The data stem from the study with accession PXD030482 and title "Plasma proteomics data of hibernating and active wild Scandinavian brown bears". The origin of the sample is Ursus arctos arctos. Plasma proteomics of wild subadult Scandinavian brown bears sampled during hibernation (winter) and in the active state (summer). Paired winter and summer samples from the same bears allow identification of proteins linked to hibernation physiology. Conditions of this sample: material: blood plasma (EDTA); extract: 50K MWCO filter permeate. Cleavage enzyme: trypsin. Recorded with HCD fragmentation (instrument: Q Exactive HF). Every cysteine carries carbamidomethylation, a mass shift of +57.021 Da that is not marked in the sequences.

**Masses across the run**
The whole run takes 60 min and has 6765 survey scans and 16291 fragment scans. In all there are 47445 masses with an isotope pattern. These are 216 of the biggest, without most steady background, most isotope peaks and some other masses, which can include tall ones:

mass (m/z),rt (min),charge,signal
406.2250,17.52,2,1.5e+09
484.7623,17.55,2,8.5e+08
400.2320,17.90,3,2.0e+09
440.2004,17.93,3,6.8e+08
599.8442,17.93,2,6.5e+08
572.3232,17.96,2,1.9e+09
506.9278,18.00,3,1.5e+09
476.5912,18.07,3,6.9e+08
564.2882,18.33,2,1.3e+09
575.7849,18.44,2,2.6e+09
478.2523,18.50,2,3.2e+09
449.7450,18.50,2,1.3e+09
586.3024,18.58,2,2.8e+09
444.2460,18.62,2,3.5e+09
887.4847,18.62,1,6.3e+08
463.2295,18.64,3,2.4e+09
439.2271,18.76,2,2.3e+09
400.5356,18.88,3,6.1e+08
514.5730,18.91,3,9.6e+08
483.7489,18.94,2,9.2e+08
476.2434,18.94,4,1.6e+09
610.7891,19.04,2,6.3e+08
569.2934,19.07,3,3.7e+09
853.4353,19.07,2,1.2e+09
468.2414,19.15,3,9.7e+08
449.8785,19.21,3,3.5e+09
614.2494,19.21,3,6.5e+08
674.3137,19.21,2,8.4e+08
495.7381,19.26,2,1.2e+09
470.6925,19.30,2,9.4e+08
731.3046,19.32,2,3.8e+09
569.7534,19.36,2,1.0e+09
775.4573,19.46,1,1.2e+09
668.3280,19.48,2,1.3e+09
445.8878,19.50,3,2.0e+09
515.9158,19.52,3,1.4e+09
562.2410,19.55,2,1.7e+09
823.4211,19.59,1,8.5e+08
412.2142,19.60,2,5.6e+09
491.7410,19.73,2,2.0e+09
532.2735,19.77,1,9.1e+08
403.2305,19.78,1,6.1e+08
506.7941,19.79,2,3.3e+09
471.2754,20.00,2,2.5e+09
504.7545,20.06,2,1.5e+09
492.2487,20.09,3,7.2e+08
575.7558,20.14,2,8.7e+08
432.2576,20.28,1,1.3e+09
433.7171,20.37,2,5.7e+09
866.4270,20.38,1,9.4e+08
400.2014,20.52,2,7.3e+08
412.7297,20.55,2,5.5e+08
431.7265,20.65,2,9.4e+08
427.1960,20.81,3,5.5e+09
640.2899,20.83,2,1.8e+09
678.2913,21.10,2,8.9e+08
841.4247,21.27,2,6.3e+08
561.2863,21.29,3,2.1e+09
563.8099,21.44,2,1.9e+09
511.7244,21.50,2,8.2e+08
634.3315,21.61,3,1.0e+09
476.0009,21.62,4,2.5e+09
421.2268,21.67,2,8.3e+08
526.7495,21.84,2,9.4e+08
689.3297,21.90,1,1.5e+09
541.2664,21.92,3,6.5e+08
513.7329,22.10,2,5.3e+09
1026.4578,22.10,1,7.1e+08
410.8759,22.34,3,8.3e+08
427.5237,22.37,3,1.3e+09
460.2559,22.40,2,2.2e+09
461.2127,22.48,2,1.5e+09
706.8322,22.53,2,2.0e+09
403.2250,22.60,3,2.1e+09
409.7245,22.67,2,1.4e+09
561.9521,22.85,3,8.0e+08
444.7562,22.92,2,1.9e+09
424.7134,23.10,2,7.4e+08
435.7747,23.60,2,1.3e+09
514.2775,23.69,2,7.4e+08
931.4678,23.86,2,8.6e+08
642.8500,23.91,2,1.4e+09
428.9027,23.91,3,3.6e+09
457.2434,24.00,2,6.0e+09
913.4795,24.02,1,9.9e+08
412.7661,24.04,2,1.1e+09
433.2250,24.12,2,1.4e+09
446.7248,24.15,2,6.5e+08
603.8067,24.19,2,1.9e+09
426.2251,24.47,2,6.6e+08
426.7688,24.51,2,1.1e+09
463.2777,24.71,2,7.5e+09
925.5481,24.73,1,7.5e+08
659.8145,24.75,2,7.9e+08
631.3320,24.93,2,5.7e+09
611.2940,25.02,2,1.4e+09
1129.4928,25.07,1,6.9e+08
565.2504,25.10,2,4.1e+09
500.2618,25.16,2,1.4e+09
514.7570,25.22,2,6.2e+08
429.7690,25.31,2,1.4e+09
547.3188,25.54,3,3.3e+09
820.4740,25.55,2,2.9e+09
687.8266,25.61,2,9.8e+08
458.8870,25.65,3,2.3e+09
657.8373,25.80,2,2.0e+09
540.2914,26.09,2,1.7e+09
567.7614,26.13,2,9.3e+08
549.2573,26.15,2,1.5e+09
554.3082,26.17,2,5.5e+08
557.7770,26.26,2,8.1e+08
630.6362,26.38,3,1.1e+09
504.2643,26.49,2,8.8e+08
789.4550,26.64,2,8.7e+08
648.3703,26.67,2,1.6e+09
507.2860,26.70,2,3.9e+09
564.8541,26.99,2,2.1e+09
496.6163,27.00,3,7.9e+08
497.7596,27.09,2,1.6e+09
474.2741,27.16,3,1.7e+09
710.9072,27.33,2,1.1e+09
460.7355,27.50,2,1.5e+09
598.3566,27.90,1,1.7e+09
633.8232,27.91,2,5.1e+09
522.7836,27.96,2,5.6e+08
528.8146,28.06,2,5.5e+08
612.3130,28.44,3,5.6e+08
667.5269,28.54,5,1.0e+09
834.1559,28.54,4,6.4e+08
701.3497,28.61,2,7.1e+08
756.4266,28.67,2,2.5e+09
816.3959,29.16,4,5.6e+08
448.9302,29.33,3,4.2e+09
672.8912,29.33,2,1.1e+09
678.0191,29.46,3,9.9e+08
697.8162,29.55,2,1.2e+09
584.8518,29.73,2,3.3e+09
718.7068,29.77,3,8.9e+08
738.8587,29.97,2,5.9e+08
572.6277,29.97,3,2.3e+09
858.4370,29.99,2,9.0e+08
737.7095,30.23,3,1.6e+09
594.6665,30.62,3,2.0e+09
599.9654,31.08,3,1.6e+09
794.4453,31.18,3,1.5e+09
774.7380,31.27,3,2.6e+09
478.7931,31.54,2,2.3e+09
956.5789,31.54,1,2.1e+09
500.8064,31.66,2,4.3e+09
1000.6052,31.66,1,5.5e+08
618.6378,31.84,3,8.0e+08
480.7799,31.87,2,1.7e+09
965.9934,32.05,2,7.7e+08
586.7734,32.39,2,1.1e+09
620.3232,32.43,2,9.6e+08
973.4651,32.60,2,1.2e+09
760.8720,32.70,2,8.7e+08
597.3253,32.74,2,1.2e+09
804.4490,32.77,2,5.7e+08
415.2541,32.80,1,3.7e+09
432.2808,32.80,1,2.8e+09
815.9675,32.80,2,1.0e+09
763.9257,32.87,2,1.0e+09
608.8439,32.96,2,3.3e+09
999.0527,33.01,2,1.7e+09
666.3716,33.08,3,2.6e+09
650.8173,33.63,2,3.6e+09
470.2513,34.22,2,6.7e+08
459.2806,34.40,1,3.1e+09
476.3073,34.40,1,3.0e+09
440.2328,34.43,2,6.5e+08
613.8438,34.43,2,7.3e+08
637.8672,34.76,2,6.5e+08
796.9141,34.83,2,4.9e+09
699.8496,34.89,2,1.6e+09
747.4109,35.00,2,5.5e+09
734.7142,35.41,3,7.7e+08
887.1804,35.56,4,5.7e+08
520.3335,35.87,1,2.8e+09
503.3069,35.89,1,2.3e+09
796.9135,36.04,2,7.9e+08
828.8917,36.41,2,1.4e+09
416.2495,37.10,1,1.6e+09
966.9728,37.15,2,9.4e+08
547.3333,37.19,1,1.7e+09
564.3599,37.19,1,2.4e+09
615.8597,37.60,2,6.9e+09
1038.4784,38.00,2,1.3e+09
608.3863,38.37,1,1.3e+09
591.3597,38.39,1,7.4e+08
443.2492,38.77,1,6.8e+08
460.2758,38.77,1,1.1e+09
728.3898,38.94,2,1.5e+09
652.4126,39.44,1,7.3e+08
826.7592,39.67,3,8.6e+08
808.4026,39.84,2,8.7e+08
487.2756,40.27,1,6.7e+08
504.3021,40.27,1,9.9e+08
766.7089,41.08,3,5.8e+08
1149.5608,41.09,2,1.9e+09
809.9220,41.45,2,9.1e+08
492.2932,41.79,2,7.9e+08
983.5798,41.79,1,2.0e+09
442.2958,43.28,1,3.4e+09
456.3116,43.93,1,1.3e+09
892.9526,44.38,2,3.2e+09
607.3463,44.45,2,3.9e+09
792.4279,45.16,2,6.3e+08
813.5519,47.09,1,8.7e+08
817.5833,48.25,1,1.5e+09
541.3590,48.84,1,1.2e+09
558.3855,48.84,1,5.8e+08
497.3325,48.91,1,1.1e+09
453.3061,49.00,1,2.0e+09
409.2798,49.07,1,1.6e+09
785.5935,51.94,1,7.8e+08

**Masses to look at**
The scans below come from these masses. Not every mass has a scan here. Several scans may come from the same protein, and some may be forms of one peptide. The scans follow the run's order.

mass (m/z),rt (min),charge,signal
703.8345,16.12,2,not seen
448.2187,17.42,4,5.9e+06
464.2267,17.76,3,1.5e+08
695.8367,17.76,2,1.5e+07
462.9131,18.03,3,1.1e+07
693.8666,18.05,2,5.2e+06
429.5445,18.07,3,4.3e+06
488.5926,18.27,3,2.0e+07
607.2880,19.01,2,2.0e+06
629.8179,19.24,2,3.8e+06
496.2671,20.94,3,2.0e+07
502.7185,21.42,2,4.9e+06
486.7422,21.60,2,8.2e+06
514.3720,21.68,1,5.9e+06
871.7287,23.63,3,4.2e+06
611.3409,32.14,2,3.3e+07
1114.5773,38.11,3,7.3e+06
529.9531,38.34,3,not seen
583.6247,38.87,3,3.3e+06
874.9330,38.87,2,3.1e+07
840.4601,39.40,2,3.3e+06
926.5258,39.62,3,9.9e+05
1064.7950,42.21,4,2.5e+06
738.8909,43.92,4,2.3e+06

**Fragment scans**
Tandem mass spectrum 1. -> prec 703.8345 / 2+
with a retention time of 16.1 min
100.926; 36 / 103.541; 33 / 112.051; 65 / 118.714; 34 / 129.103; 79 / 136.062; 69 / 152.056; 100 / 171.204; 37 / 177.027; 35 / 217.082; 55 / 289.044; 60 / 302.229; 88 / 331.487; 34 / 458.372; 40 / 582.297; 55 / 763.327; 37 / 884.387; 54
Fragment ions:
b2	217.082
y6	763.327
Peptide matches:
1) SEVAEKPM[+15.9949]ETNR, 0.60
2) none of these, 0.40
From: Inter-alpha-trypsin inhibitor heavy chain H4 isoform X5 (ITIH4, A0A384D4B0, Ursus maritimus), if the peptide is right

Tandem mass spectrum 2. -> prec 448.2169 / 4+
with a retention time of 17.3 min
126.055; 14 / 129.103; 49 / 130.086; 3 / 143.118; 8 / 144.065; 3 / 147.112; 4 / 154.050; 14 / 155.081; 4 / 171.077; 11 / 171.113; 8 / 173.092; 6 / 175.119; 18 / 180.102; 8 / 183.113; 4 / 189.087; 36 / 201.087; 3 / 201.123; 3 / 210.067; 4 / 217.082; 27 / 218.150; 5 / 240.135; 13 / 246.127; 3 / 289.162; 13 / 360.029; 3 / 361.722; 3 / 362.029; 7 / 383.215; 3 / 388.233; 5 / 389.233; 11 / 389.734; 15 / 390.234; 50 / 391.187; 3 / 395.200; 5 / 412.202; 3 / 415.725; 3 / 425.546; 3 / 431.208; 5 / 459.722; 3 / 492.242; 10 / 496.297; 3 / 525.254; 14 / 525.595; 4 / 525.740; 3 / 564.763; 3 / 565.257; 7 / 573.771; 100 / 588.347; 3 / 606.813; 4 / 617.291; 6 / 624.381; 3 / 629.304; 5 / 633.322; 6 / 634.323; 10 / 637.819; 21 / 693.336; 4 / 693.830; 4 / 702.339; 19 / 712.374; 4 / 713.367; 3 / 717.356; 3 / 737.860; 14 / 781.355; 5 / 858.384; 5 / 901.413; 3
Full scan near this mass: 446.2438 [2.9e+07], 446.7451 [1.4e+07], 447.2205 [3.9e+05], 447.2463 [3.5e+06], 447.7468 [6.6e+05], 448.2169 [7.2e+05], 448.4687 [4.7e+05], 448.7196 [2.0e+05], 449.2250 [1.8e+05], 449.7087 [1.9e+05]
Fragment ions:
VA-CO internal	143.118
VA internal	171.113
AE-CO internal	173.092
y1	175.119
a2	189.087
AE internal	201.087
b2	217.082
y2	289.162
y6²⁺	395.200
y10³⁺	425.546
y7²⁺	459.722
y12³⁺	492.242
y9-H2O²⁺	564.763
y9-NH3²⁺	565.257
y9²⁺	573.771
y10-NH3²⁺	629.304
y10²⁺	637.819
y11-H2O²⁺	693.336
y11-NH3²⁺	693.830
y11²⁺	702.339
y12²⁺	737.860
y7-NH3	901.413
Peptide matches:
1) SEVAEKPMETNRENR, 0.99
From: Inter-alpha-trypsin inhibitor heavy chain H4 isoform X5 (ITIH4, A0A384D4B0, Ursus maritimus)

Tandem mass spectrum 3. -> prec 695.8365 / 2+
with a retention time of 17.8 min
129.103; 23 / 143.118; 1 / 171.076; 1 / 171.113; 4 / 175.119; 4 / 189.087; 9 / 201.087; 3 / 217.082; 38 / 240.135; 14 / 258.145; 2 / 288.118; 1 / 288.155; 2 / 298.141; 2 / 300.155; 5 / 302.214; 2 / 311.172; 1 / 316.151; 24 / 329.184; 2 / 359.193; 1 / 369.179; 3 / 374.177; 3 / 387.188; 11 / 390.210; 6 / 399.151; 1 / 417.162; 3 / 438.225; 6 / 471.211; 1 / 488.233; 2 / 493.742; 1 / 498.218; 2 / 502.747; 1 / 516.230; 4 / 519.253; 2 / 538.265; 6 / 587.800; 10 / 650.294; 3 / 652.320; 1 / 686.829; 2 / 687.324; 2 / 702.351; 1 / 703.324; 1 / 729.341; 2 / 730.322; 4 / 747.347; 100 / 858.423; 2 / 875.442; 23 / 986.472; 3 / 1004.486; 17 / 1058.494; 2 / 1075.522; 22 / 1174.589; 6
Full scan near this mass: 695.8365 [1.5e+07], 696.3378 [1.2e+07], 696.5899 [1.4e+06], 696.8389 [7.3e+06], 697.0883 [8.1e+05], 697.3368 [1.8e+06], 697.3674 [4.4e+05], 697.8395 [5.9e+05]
Relative to scan 2, this peptide measures about 399.18 Da lighter. Shared peaks include that scan's b2 and y1. Moved by the same mass, divided by the ion's charge: that scan's y9²⁺ to 374.177 (y6²⁺ here), y10²⁺ to 438.225 (y7²⁺ here), y11²⁺ to 502.747 (y8²⁺ here), y12²⁺ to 538.265 (y9²⁺ here).
Fragment ions:
VA-CO internal	143.118
VA internal	171.113
y1	175.119
a2	189.087
AE internal	201.087
b2	217.082
EK-H2O internal	240.135
EK internal	258.145
a3	288.155
b3-H2O	298.141
EVA internal	300.155
AEK-H2O internal	311.172
b3	316.151
AEK internal	329.184
a4	359.193
b4-H2O	369.179
y6²⁺	374.177
b4	387.188
y3	390.210
y7²⁺	438.225
a5	488.233
y8-H2O²⁺	493.742
b5-H2O	498.218
y8²⁺	502.747
b5	516.230
y4	519.253
y9²⁺	538.265
y10²⁺	587.800
y5	650.294
y11²⁺	652.320
parent-H2O²⁺	686.829
parent-NH3²⁺	687.324
y6-H2O	729.341
y6-NH3	730.322
y6	747.347
y7-NH3	858.423
y7	875.442
y8-H2O	986.472
y8	1004.486
y9-NH3	1058.494
y9	1075.522
y10	1174.589
Peptide matches:
1) SEVAEKPMETNR, 0.99
From: Inter-alpha-trypsin inhibitor heavy chain H4 isoform X5 (ITIH4, A0A384D4B0, Ursus maritimus)

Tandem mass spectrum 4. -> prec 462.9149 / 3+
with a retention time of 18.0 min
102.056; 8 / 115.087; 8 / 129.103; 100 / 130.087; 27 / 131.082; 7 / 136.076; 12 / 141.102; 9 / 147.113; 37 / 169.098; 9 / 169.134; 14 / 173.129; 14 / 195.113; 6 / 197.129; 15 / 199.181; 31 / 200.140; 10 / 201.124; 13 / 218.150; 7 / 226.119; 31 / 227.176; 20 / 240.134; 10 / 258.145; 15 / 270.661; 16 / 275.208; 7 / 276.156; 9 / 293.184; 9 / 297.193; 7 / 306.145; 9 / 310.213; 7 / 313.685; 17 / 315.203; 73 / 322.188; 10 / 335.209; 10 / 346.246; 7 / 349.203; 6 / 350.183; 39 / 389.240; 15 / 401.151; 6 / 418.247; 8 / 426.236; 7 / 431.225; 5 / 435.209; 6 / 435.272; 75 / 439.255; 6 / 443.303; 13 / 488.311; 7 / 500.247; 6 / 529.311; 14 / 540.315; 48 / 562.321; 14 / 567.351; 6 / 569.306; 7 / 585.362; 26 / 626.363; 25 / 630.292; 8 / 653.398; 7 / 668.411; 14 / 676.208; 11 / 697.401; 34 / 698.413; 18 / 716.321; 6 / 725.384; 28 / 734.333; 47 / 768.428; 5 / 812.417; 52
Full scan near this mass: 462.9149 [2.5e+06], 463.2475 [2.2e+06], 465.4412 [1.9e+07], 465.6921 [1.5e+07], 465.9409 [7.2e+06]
Fragment ions:
y1-H2O	129.103
y1-NH3	130.087
y1	147.113
b2	200.140
y2-NH3	201.124
y2	218.150
y5²⁺	270.661
y3-H2O	297.193
y3	315.203
y4-NH3	426.236
b5	431.225
b6-H2O	500.247
y5	540.315
y6	653.398
b8-H2O	716.321
b8	734.333
y7	768.428
Peptide matches:
1) KASGSSTDLPQPAK, 0.99
From: Inter-alpha-trypsin inhibitor heavy chain H4 isoform X5 (ITIH4, A0A384D4B0, Ursus maritimus)

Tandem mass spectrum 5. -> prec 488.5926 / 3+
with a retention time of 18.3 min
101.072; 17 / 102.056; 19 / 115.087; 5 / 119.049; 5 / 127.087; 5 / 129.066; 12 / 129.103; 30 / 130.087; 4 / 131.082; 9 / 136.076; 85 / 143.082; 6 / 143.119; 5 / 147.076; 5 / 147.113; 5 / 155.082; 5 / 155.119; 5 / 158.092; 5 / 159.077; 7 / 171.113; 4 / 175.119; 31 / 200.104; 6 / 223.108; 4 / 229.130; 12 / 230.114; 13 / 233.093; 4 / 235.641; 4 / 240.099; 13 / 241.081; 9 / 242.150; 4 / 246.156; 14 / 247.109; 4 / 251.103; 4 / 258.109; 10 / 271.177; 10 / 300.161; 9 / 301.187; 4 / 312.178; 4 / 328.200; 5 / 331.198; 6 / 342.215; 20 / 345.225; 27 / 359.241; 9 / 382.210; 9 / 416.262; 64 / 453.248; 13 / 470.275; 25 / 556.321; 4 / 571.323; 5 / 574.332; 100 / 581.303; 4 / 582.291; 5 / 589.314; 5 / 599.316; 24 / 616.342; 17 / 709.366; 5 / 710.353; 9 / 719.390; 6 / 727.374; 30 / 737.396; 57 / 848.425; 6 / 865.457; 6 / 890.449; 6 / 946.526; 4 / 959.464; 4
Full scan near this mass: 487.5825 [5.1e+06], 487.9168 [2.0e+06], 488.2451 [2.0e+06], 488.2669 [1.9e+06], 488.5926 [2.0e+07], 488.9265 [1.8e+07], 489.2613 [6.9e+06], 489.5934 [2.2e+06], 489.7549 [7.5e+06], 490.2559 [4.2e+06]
Fragment ions:
Imm-Q	101.072
Imm-E	102.056
AA-CO internal	115.087
b3-H2O²⁺	127.087
SA-CO internal	131.082
Imm-Y	136.076
AA internal	143.082
AV-CO internal	143.119
y1-NH3	158.092
SA internal	159.077
AV internal	171.113
y1	175.119
AQ internal	200.104
YS-CO internal	223.108
y2-NH3	229.130
SAA internal	230.114
YS-H2O internal	233.093
b5²⁺	235.641
QE-H2O internal	240.099
AAV internal	242.150
y2	246.156
YS internal	251.103
QE internal	258.109
b3	271.177
b6²⁺	300.161
y3-NH3	328.200
b4	342.215
y3	345.225
y4	416.262
b5-NH3	453.248
b5	470.275
y6-H2O	556.321
a6	571.323
y6	574.332
b6-H2O	581.303
b6-NH3	582.291
b6	599.316
b7-H2O	709.366
b7-NH3	710.353
y7-H2O	719.390
b7	727.374
y7	737.396
y8-NH3	848.425
y8	865.457
b9-H2O	959.464
Peptide matches:
1) KAAAQEQYSAAVAR, 0.99
From: Inter-alpha-trypsin inhibitor heavy chain H4 isoform X5 (ITIH4, A0A384D4B0, Ursus maritimus)

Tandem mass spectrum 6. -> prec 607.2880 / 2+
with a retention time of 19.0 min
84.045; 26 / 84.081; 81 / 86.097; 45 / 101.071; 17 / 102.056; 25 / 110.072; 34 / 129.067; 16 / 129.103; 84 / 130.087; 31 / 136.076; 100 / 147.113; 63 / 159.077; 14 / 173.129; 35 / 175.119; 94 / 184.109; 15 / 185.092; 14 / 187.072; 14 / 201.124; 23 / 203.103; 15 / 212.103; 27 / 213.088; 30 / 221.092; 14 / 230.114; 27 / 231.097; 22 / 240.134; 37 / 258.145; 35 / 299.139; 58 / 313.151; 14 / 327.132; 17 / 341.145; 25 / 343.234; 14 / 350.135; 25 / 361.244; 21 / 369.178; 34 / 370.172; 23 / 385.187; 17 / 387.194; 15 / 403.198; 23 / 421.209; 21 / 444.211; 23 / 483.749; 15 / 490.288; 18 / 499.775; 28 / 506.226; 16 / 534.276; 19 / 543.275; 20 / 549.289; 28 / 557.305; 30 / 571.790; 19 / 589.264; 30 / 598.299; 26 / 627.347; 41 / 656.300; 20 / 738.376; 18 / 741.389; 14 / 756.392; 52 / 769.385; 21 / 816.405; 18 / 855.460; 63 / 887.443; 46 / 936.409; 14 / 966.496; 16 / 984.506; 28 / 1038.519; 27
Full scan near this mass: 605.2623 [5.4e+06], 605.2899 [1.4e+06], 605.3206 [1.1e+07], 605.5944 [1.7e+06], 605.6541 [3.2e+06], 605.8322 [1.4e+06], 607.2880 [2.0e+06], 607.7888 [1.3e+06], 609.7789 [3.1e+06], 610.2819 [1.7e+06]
Fragment ions:
Imm-Q-NH3	84.045
Imm-K-NH3	84.081
Imm-Q	101.071
y1-H2O	129.103
y1-NH3	130.087
Imm-Y	136.076
y1	147.113
a2	299.139
b2	327.132
y3	343.234
y7	816.405
y8	887.443
Peptide matches:
1) YYAAQNCPVK, 0.65
2) none of these, 0.35
From: Apolipoprotein F (APOF, A0A452SQD5, Ursus americanus), if the peptide is right

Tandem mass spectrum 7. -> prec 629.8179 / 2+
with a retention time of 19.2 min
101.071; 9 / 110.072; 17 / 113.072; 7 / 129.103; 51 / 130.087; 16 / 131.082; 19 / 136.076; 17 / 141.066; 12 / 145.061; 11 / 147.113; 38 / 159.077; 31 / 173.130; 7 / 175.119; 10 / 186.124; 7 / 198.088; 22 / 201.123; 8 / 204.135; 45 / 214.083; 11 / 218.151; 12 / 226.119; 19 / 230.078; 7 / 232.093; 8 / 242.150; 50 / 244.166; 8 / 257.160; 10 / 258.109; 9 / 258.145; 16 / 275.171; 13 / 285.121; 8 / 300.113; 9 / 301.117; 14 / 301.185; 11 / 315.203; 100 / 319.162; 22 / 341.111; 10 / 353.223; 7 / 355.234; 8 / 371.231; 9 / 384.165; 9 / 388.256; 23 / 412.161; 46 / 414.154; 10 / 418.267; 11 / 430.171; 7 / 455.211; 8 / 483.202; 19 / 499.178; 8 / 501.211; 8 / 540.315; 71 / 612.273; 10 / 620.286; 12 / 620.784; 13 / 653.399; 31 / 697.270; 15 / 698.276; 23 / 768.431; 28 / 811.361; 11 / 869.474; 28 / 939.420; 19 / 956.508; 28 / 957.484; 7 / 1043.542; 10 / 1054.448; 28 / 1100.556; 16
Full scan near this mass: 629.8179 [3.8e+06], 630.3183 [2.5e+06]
Relative to scan 4, the neutral mass is about 128.10 Da lighter. The peaks in common include scan 4's y1, y2, y3, y5, y6 and y7.
Fragment ions:
Imm-Q	101.071
y1-H2O	129.103
y1-NH3	130.087
a2	131.082
b2-H2O	141.066
SG internal	145.061
y1	147.113
b2	159.077
b3-H2O	198.088
y2-NH3	201.123
SGS-H2O internal	214.083
y2	218.151
PQ internal	226.119
SGS internal	232.093
b4-H2O	285.121
y3	315.203
y5	540.315
y6	653.399
y7	768.431
y8	869.474
y9	956.508
y10	1043.542
y11	1100.556
Peptide matches:
1) ASGSSTDLPQPAK, 0.99
From: Inter-alpha-trypsin inhibitor heavy chain H4 isoform X5 (ITIH4, A0A384D4B0, Ursus maritimus)

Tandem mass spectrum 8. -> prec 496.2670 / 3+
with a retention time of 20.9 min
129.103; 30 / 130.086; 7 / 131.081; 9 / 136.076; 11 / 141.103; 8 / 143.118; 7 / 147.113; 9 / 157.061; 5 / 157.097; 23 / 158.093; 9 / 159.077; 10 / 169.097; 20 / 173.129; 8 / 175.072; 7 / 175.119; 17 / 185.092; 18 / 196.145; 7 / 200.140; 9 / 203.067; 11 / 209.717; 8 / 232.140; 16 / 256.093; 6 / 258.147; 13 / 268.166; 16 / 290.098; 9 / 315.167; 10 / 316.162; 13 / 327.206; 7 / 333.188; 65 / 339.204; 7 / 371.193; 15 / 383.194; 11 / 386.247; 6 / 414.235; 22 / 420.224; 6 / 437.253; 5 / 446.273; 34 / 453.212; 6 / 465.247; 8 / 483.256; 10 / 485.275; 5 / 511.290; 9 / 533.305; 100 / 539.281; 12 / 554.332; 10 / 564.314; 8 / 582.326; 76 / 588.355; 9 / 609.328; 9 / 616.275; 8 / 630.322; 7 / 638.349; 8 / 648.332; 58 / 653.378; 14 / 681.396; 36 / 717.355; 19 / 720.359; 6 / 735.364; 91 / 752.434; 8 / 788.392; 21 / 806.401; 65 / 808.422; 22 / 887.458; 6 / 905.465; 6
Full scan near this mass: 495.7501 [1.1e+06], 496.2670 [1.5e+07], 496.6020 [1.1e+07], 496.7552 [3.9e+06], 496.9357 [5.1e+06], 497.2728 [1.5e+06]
Fragment ions:
AS-CO internal	131.081
PA-CO internal	141.103
y1-NH3	158.093
AS internal	159.077
PA internal	169.097
SD-CO internal	175.072
y1	175.119
b2	200.140
SD internal	203.067
y2	232.140
VAS internal	258.147
VPA internal	268.166
SDS internal	290.098
b3	315.167
y3-NH3	316.162
y3	333.188
PAVA internal	339.204
DVPA internal	383.194
b4	414.235
y4	446.273
b5	511.290
y5	533.305
a6	554.332
b6-H2O	564.314
b6	582.326
y6-H2O	630.322
y6	648.332
b7	681.396
y7-H2O	717.355
y7	735.364
b8	752.434
y8-H2O	788.392
y8	806.401
y9-H2O	887.458
y9	905.465
Peptide matches:
1) AKDVPAVASDSITGR, 0.99
From: Inter-alpha-trypsin inhibitor heavy chain H4 isoform X5 (ITIH4, A0A384D4B0, Ursus maritimus)

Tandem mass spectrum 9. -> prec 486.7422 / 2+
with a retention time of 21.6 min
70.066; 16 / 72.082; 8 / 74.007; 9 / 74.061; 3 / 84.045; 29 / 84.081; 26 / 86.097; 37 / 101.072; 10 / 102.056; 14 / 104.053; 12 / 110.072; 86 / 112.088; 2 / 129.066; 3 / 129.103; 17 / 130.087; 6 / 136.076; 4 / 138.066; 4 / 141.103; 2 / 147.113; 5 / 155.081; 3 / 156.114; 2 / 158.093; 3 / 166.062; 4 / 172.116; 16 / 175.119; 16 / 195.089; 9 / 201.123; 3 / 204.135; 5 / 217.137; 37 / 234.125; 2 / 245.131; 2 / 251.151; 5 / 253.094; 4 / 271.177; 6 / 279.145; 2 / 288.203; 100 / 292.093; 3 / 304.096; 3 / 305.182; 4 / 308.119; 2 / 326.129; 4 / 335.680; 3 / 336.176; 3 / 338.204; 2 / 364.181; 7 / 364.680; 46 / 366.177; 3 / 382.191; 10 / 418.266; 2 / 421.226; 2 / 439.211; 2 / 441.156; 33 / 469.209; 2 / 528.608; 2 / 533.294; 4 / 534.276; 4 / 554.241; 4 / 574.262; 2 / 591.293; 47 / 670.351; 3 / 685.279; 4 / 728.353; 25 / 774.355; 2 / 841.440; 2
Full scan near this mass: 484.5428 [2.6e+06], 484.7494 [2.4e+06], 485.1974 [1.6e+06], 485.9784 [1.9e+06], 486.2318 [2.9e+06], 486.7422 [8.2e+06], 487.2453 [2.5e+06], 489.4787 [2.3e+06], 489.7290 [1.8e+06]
Fragment ions:
Imm-L/I	86.097
Imm-M	104.053
Imm-H	110.072
Imm-R-NH3	112.088
y1-NH3	158.093
y1	175.119
HG internal	195.089
a2	217.137
b2	245.131
IH internal	251.151
y2-NH3	271.177
y2	288.203
GMD internal	304.096
HGM internal	326.129
b3-H2O	364.181
y6²⁺	364.680
b3	382.191
y7²⁺	421.226
b4	439.211
HGMD internal	441.156
y4	534.276
y5-NH3	574.262
y5	591.293
b6	685.279
y6	728.353
y7	841.440
Peptide matches:
1) MIHGMDLR, 0.99
From: Inter-alpha-trypsin inhibitor heavy chain H4 isoform X5 (ITIH4, A0A384D4B0, Ursus maritimus)

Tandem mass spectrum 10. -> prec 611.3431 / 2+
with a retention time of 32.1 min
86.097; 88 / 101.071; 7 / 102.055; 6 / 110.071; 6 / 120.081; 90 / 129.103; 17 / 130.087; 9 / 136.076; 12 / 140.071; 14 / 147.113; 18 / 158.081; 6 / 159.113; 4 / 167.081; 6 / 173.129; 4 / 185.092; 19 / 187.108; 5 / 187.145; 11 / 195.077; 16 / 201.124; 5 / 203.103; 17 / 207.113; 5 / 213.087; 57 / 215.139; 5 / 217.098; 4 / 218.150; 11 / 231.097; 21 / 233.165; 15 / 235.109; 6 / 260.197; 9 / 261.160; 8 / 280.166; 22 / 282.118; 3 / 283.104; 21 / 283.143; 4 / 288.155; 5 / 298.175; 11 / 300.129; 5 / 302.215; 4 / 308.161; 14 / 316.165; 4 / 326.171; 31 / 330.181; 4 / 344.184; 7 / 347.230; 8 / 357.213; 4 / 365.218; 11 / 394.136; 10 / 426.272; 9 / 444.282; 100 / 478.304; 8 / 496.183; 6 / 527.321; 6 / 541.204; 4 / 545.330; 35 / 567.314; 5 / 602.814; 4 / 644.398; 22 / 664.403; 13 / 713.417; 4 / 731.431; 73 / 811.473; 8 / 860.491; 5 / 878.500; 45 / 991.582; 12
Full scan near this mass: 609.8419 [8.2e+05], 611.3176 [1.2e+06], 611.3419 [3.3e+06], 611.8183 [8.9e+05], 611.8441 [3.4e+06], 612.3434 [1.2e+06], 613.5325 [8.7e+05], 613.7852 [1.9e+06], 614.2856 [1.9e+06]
Fragment ions:
Imm-L/I	86.097
a1	102.055
Imm-F	120.081
y1-H2O	129.103
y1-NH3	130.087
y1	147.113
SV-CO internal	159.113
PS-H2O internal	167.081
VT-CO internal	173.129
PS internal	185.092
SV internal	187.108
TL-CO internal	187.145
VT internal	201.124
a2	203.103
FS-CO internal	207.113
b2-H2O	213.087
TL internal	215.139
FS-H2O internal	217.098
b2	231.097
LF-CO internal	233.165
FS internal	235.109
y2	260.197
LF internal	261.160
VTP-H2O internal	280.166
SVT internal	288.155
VTP internal	298.175
b3-H2O	326.171
b3	344.184
y3	347.230
y7-H2O²⁺	357.213
y4-H2O	426.272
y4	444.282
y5-H2O	527.321
y5	545.330
y6	644.398
y7-H2O	713.417
y7	731.431
y8-H2O	860.491
y8	878.500
y9	991.582
Peptide matches:
1) ETLFSVTPSLK, 0.99
From: Inter-alpha-trypsin inhibitor heavy chain H4 isoform X5 (ITIH4, A0A384D4B0, Ursus maritimus)

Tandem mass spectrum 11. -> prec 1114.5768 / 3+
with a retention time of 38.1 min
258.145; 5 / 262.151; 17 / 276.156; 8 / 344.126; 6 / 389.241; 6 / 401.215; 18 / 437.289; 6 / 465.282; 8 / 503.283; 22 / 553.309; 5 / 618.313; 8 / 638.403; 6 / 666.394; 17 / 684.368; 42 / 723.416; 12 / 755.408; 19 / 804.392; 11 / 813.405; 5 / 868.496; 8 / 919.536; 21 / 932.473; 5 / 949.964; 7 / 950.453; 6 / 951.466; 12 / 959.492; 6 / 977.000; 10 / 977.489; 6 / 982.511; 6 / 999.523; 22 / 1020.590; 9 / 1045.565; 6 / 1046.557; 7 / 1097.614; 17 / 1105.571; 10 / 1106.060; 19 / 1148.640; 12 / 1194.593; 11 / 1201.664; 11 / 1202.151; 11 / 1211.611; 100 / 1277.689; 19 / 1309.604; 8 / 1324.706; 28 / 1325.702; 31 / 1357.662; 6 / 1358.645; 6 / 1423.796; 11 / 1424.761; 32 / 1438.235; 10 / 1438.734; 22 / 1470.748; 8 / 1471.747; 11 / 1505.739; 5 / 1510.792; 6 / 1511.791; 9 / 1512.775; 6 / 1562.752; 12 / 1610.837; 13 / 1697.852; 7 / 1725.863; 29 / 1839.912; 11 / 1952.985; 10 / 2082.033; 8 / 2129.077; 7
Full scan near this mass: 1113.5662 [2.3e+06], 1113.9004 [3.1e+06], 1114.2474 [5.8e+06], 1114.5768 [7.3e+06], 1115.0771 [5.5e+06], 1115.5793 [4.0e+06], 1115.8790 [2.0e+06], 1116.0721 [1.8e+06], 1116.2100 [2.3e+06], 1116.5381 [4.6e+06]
Fragment ions:
PDM internal	344.126
y3	401.215
y6	684.368
y7	755.408
b15-NH3²⁺	813.405
y8	868.496
b18-NH3²⁺	949.964
b9	982.511
y9	999.523
b11	1194.593
y11	1211.611
y12	1324.706
y12+i	1325.702
b12	1357.662
b13	1470.748
b13+i	1471.747
y14	1510.792
y14+i	1511.791
Peptide matches:
1) GPLNSPRPYPDYLTAGESVLPDMLAPSVPER picked at isotope +3, 0.90
From: Inter-alpha-trypsin inhibitor heavy chain H4 isoform X5 (ITIH4, A0A384D4B0, Ursus maritimus)

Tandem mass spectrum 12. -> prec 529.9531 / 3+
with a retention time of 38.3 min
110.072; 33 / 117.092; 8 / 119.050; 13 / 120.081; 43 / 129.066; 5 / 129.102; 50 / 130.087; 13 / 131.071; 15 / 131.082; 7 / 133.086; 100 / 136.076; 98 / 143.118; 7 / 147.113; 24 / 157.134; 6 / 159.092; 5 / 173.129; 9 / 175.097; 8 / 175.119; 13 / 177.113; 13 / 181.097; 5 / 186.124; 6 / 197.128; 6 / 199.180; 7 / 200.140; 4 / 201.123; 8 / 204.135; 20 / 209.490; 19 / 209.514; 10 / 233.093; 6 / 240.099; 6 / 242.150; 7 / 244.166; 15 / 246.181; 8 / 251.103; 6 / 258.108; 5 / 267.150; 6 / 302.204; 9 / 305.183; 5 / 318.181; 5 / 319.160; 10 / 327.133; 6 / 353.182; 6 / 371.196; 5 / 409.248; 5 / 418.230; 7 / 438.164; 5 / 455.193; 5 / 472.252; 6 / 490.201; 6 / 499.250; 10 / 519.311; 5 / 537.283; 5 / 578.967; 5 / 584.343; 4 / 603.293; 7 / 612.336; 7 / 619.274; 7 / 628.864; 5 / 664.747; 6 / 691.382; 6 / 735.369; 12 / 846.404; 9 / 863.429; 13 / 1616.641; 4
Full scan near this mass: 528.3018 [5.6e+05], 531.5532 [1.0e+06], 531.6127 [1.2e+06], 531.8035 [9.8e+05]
Fragment ions:
b2	129.066
y1-H2O	129.102
y1-NH3	130.087
Imm-Y	136.076
y1	147.113
b3	242.150
y2	246.181
b4-H2O	353.182
b4	371.196
y3	409.248
QYY internal	455.193
YYY internal	490.201
b5	499.250
a6	584.343
b6	612.336
y5	735.369
y6-NH3	846.404
y6	863.429
Peptide matches:
1) AGIEQLIQYYYVK, 0.99
From: Apolipoprotein F (APOF, A0A452SQD5, Ursus americanus)

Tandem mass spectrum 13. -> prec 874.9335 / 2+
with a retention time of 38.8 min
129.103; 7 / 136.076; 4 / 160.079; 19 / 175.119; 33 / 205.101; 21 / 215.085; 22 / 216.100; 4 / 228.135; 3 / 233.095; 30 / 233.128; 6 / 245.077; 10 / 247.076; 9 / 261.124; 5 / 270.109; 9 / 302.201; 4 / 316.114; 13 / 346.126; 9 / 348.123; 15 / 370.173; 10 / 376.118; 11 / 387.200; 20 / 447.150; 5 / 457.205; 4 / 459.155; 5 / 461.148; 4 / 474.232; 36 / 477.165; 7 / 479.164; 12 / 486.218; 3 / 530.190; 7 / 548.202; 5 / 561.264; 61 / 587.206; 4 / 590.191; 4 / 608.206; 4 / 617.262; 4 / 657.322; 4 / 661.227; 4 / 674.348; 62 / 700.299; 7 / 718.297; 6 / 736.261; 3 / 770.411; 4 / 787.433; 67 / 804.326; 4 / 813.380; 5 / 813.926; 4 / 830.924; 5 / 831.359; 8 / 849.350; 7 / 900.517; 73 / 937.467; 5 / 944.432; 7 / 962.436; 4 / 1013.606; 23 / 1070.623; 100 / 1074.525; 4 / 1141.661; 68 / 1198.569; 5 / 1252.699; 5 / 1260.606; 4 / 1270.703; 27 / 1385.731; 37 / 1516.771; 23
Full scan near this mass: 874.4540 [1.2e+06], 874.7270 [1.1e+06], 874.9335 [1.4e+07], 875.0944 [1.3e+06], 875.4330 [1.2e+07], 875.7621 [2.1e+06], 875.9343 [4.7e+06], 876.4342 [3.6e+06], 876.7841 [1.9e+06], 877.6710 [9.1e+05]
Fragment ions:
y1	175.119
a2	205.101
b2-H2O	215.085
b2	233.095
DE internal	245.077
MD internal	247.076
DEA internal	316.114
b3-H2O	346.126
TMD internal	348.123
y3-NH3	370.173
MDE internal	376.118
y3	387.200
y4-NH3	457.205
y4	474.232
TMDE internal	477.165
b4	479.164
y5	561.264
b5-H2O	590.191
b5	608.206
y6-NH3	657.322
y6	674.348
b7	736.261
y7-NH3	770.411
y7	787.433
b8	849.350
y8	900.517
b9-H2O	944.432
b9	962.436
y9	1013.606
y10	1070.623
y11	1141.661
y12-H2O	1252.699
y12	1270.703
y13	1385.731
y14	1516.771
Peptide matches:
1) MTMDEAGLLLLSSPDR, 0.99
From: Inter-alpha-trypsin inhibitor heavy chain H4 isoform X5 (ITIH4, A0A384D4B0, Ursus maritimus)

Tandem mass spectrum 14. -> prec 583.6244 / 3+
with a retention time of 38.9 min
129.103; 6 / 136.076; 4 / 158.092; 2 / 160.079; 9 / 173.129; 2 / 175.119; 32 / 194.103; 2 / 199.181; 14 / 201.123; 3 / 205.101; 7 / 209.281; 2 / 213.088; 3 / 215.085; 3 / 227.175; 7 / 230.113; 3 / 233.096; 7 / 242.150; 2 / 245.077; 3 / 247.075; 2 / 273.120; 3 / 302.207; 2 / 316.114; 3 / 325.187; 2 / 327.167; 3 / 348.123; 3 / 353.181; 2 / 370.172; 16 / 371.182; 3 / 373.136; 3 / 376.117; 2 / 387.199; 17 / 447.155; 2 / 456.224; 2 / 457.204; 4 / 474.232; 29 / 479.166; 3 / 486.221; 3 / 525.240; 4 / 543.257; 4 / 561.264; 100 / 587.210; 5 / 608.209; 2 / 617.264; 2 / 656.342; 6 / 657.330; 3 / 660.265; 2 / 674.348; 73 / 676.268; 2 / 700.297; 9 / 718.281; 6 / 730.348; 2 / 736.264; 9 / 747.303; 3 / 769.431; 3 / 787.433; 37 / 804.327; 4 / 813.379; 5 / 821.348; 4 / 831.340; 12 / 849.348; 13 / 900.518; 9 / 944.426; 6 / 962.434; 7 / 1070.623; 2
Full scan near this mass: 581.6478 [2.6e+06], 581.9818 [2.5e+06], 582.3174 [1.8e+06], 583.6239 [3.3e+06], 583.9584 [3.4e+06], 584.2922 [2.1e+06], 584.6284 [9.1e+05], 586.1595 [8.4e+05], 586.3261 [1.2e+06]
Same neutral mass as scan 13, in a different charge state and at about the same time. Shared peaks include scan 13's y1, y3, y4, y5, y6, y7, y8 and y10.
Fragment ions:
y1-NH3	158.092
LS-CO internal	173.129
y1	175.119
y3²⁺	194.103
LL-CO internal	199.181
LS internal	201.123
a2	205.101
PD internal	213.088
b2-H2O	215.085
LL internal	227.175
b2	233.096
AGL internal	242.150
DE internal	245.077
MD internal	247.075
y2-NH3	273.120
DEA internal	316.114
TMD internal	348.123
y3-NH3	370.172
DEAG internal	373.136
MDE internal	376.117
y3	387.199
MDEA internal	447.155
y4-H2O	456.224
y4-NH3	457.204
y4	474.232
b4	479.166
y5-H2O	543.257
y5	561.264
b5	608.209
y6-H2O	656.342
y6	674.348
b7	736.264
y7	787.433
b8-H2O	831.340
b8	849.348
y8	900.518
b9-H2O	944.426
b9	962.434
y10	1070.623
Peptide matches:
1) MTMDEAGLLLLSSPDR, 0.99
From: Inter-alpha-trypsin inhibitor heavy chain H4 isoform X5 (ITIH4, A0A384D4B0, Ursus maritimus)

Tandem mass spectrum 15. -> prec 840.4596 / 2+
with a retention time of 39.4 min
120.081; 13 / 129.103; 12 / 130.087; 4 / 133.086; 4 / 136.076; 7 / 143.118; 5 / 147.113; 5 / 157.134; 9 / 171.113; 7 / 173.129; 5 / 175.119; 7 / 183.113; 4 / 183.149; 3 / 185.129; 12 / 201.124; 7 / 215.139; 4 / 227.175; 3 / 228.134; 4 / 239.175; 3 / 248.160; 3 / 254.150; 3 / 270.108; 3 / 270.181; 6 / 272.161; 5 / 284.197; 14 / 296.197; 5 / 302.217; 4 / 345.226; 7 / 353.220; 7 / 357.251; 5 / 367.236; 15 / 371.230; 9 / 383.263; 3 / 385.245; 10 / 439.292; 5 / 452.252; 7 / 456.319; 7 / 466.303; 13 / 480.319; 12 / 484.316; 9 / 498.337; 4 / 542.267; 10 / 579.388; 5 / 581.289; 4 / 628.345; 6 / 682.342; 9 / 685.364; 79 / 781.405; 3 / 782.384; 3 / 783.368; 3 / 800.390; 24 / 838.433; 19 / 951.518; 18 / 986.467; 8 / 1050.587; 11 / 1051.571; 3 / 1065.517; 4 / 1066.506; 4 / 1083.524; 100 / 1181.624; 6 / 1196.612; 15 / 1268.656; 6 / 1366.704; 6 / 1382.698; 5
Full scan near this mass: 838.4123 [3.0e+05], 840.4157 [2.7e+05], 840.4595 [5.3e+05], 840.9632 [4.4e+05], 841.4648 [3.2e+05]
Fragment ions:
IG-CO internal	143.118
IG internal	171.113
a2	173.129
y1	175.119
b2-H2O	183.113
b2	201.124
TI internal	215.139
LL internal	227.175
TIG-H2O internal	254.150
DGP internal	270.108
TIG internal	272.161
IGL internal	284.197
b3-H2O	296.197
y3	345.226
b4-H2O	353.220
b4	371.230
TIGL internal	385.245
a5	456.319
b5-H2O	466.303
b5	484.316
y10²⁺	542.267
b6-H2O	579.388
y6	628.345
y7	685.364
y8-H2O	782.384
y8-NH3	783.368
y8	800.390
y9	986.467
y10-H2O	1065.517
y10-NH3	1066.506
y10	1083.524
y11	1196.612
y13	1366.704
Peptide matches:
1) VTIGLLPWDGPGEGLR, 0.99
From: Inter-alpha-trypsin inhibitor heavy chain H4 isoform X5 (ITIH4, A0A384D4B0, Ursus maritimus)

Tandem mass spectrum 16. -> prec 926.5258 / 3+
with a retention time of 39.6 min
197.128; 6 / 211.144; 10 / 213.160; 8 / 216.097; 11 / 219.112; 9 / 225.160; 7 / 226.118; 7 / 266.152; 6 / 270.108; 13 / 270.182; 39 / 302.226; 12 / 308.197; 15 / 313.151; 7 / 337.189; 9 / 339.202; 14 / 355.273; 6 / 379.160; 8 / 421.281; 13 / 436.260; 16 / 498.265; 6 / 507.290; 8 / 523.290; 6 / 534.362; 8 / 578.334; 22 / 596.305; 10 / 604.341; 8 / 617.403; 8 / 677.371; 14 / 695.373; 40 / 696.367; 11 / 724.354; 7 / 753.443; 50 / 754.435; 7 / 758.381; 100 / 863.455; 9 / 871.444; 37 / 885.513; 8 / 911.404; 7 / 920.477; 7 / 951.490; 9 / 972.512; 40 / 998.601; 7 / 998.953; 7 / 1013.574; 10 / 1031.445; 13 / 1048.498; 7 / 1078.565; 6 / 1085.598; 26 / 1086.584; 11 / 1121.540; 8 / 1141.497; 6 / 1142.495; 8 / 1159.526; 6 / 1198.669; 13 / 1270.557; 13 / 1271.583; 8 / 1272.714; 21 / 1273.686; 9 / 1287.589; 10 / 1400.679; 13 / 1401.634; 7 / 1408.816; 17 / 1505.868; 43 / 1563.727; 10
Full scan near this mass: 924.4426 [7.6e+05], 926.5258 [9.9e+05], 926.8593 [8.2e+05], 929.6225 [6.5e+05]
Fragment ions:
VP internal	197.128
PI internal	211.144
QS internal	216.097
PPA internal	266.152
PPI internal	308.197
PPAA internal	337.189
PIQ internal	339.202
PPII internal	421.281
PAPIQ internal	507.290
PPIIL internal	534.362
PAPIQA internal	578.334
b7	596.305
PIQAPP internal	604.341
b8	695.373
y14²⁺	753.443
y7	758.381
b10	863.455
y9	972.512
y10	1085.598
y11	1198.669
y13	1408.816
y14	1505.868
Peptide matches:
1) TASPPAAVPAPIQAPPIILTLPGQSVDR, 0.90
From: a variant or close relative of Inter-alpha-trypsin inhibitor heavy chain H4 isoform X5 (ITIH4, A0A384D4B0, Ursus maritimus)

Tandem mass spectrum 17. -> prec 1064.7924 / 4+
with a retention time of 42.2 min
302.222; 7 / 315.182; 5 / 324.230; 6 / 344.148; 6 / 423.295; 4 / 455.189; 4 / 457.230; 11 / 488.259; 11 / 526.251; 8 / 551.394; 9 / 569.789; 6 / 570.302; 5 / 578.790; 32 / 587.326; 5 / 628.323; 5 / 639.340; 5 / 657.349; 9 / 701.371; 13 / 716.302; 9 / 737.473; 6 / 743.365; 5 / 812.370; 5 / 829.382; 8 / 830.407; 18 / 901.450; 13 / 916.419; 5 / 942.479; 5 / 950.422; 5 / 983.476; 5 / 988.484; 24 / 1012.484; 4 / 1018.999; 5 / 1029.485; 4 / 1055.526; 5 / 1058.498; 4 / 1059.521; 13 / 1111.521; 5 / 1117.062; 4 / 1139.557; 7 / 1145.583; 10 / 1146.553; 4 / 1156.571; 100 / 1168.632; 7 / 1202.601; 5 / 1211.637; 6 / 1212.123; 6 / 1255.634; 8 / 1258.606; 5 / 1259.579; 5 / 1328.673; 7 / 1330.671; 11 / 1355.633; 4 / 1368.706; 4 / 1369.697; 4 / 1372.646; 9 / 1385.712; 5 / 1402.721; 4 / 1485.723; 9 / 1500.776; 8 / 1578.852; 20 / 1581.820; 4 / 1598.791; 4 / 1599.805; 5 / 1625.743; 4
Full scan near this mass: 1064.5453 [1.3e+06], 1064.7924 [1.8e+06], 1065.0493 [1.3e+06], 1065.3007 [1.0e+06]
Fragment ions:
WK internal	315.182
PLL internal	324.230
LDD internal	344.148
PLLV internal	423.295
PNDQ internal	455.189
b4	457.230
y4	488.259
y11-H2O²⁺	569.789
y5-NH3	570.302
y11²⁺	578.790
y5	587.326
y12²⁺	628.323
b6-H2O	639.340
b6	657.349
y6	701.371
PNDQFN internal	716.302
y7	830.407
y8	901.450
b9	983.476
y9	988.484
y10	1059.521
b10	1111.521
y11-NH3	1139.557
y11	1156.571
y23-H2O²⁺	1202.601
y23²⁺	1211.637
y12	1255.634
b11	1258.606
y25²⁺	1328.673
b12-NH3	1355.633
y13	1368.706
b12	1372.646
b13	1485.723
y15	1578.852
b14	1598.791
b14+i	1599.805
Peptide matches:
1) ILDDLSPNDQFNLISFSGDAAQWKPLLVPASAENVNQAR picked at isotope +2, 0.50
2) ILDDLSPNDQFNLISFSGDAAQ[+0.9840]WKPLLVPASAENVNQAR picked at isotope +1, 0.45
The 1 Da shift has two readings: isotope or deamidation.
From: Inter-alpha-trypsin inhibitor heavy chain H4 isoform X5 (ITIH4, A0A384D4B0, Ursus maritimus)

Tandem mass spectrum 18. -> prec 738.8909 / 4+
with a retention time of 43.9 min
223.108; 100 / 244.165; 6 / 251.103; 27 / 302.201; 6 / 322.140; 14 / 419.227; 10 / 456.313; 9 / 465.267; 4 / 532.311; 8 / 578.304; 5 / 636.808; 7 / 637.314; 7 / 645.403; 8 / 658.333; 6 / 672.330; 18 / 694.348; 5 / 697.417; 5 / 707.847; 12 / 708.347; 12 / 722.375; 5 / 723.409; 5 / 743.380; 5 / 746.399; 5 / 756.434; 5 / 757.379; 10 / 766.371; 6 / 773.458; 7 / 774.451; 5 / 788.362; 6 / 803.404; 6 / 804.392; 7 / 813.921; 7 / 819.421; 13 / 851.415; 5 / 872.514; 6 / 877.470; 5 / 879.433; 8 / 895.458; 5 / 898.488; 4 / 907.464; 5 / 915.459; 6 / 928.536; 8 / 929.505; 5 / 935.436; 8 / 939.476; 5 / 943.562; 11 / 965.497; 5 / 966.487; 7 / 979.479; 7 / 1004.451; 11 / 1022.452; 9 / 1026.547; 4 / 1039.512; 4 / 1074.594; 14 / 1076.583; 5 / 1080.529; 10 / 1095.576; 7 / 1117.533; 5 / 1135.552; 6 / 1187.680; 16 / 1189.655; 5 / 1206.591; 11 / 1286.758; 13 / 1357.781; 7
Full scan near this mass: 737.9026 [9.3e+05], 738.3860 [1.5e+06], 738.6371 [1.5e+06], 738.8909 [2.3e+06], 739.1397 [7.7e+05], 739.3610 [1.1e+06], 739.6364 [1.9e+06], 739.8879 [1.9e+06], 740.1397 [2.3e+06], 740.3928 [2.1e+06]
Fragment ions:
a2	223.108
b2	251.103
b3	322.140
y4	419.227
y5	532.311
y6	645.403
y7-NH3	756.434
y7	773.458
b16-H2O²⁺	788.362
y8	872.514
y9	943.562
y20²⁺	1026.547
y10	1074.594
b22-H2O²⁺	1080.529
y11	1187.680
y12	1286.758
y13	1357.781
Peptide matches:
1) SYAAGIQAHGGTDINHAVLMAVQLLNSAK picked at isotope +2, 0.85
2) none of these, 0.15
From: Inter-alpha-trypsin inhibitor heavy chain H4 isoform X5 (ITIH4, A0A384D4B0, Ursus maritimus)

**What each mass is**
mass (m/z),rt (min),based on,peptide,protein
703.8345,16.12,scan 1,SEVAEKPM[+15.9949]ETNR (uncertain),"ITIH4, if the peptide is right"
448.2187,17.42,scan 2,SEVAEKPMETNRENR,ITIH4
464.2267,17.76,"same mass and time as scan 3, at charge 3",SEVAEKPMETNR,ITIH4
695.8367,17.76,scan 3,SEVAEKPMETNR,ITIH4
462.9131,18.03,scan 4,KASGSSTDLPQPAK,ITIH4
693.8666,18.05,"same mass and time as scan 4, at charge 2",KASGSSTDLPQPAK,ITIH4
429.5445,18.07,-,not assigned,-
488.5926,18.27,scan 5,KAAAQEQYSAAVAR,ITIH4
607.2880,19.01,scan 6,YYAAQNCPVK (uncertain),"APOF, if the peptide is right"
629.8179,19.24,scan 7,ASGSSTDLPQPAK,ITIH4
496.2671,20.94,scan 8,AKDVPAVASDSITGR,ITIH4
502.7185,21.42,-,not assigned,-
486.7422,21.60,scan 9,MIHGMDLR,ITIH4
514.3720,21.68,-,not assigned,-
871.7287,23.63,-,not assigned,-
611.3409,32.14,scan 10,ETLFSVTPSLK,ITIH4
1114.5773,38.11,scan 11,GPLNSPRPYPDYLTAGESVLPDMLAPSVPER picked at isotope +3,ITIH4
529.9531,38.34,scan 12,AGIEQLIQYYYVK,APOF
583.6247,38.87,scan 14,MTMDEAGLLLLSSPDR,ITIH4
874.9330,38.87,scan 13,MTMDEAGLLLLSSPDR,ITIH4
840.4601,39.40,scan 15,VTIGLLPWDGPGEGLR,ITIH4
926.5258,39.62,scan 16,TASPPAAVPAPIQAPPIILTLPGQSVDR,a variant or close relative of ITIH4
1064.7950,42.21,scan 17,ILDDLSPNDQFNLISFSGDAAQWKPLLVPASAENVNQAR picked at isotope +2 (uncertain),ITIH4
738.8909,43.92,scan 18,SYAAGIQAHGGTDINHAVLMAVQLLNSAK picked at isotope +2,ITIH4

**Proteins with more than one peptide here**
- Scans 2, 3, 4, 5, 7, 8, 9, 10, 11, 13, 14, 15, 16, 17 and 18: 14 peptides of Inter-alpha-trypsin inhibitor heavy chain H4 isoform X5 (ITIH4, A0A384D4B0, Ursus maritimus) or of its close relatives. Scan 1 may belong here too.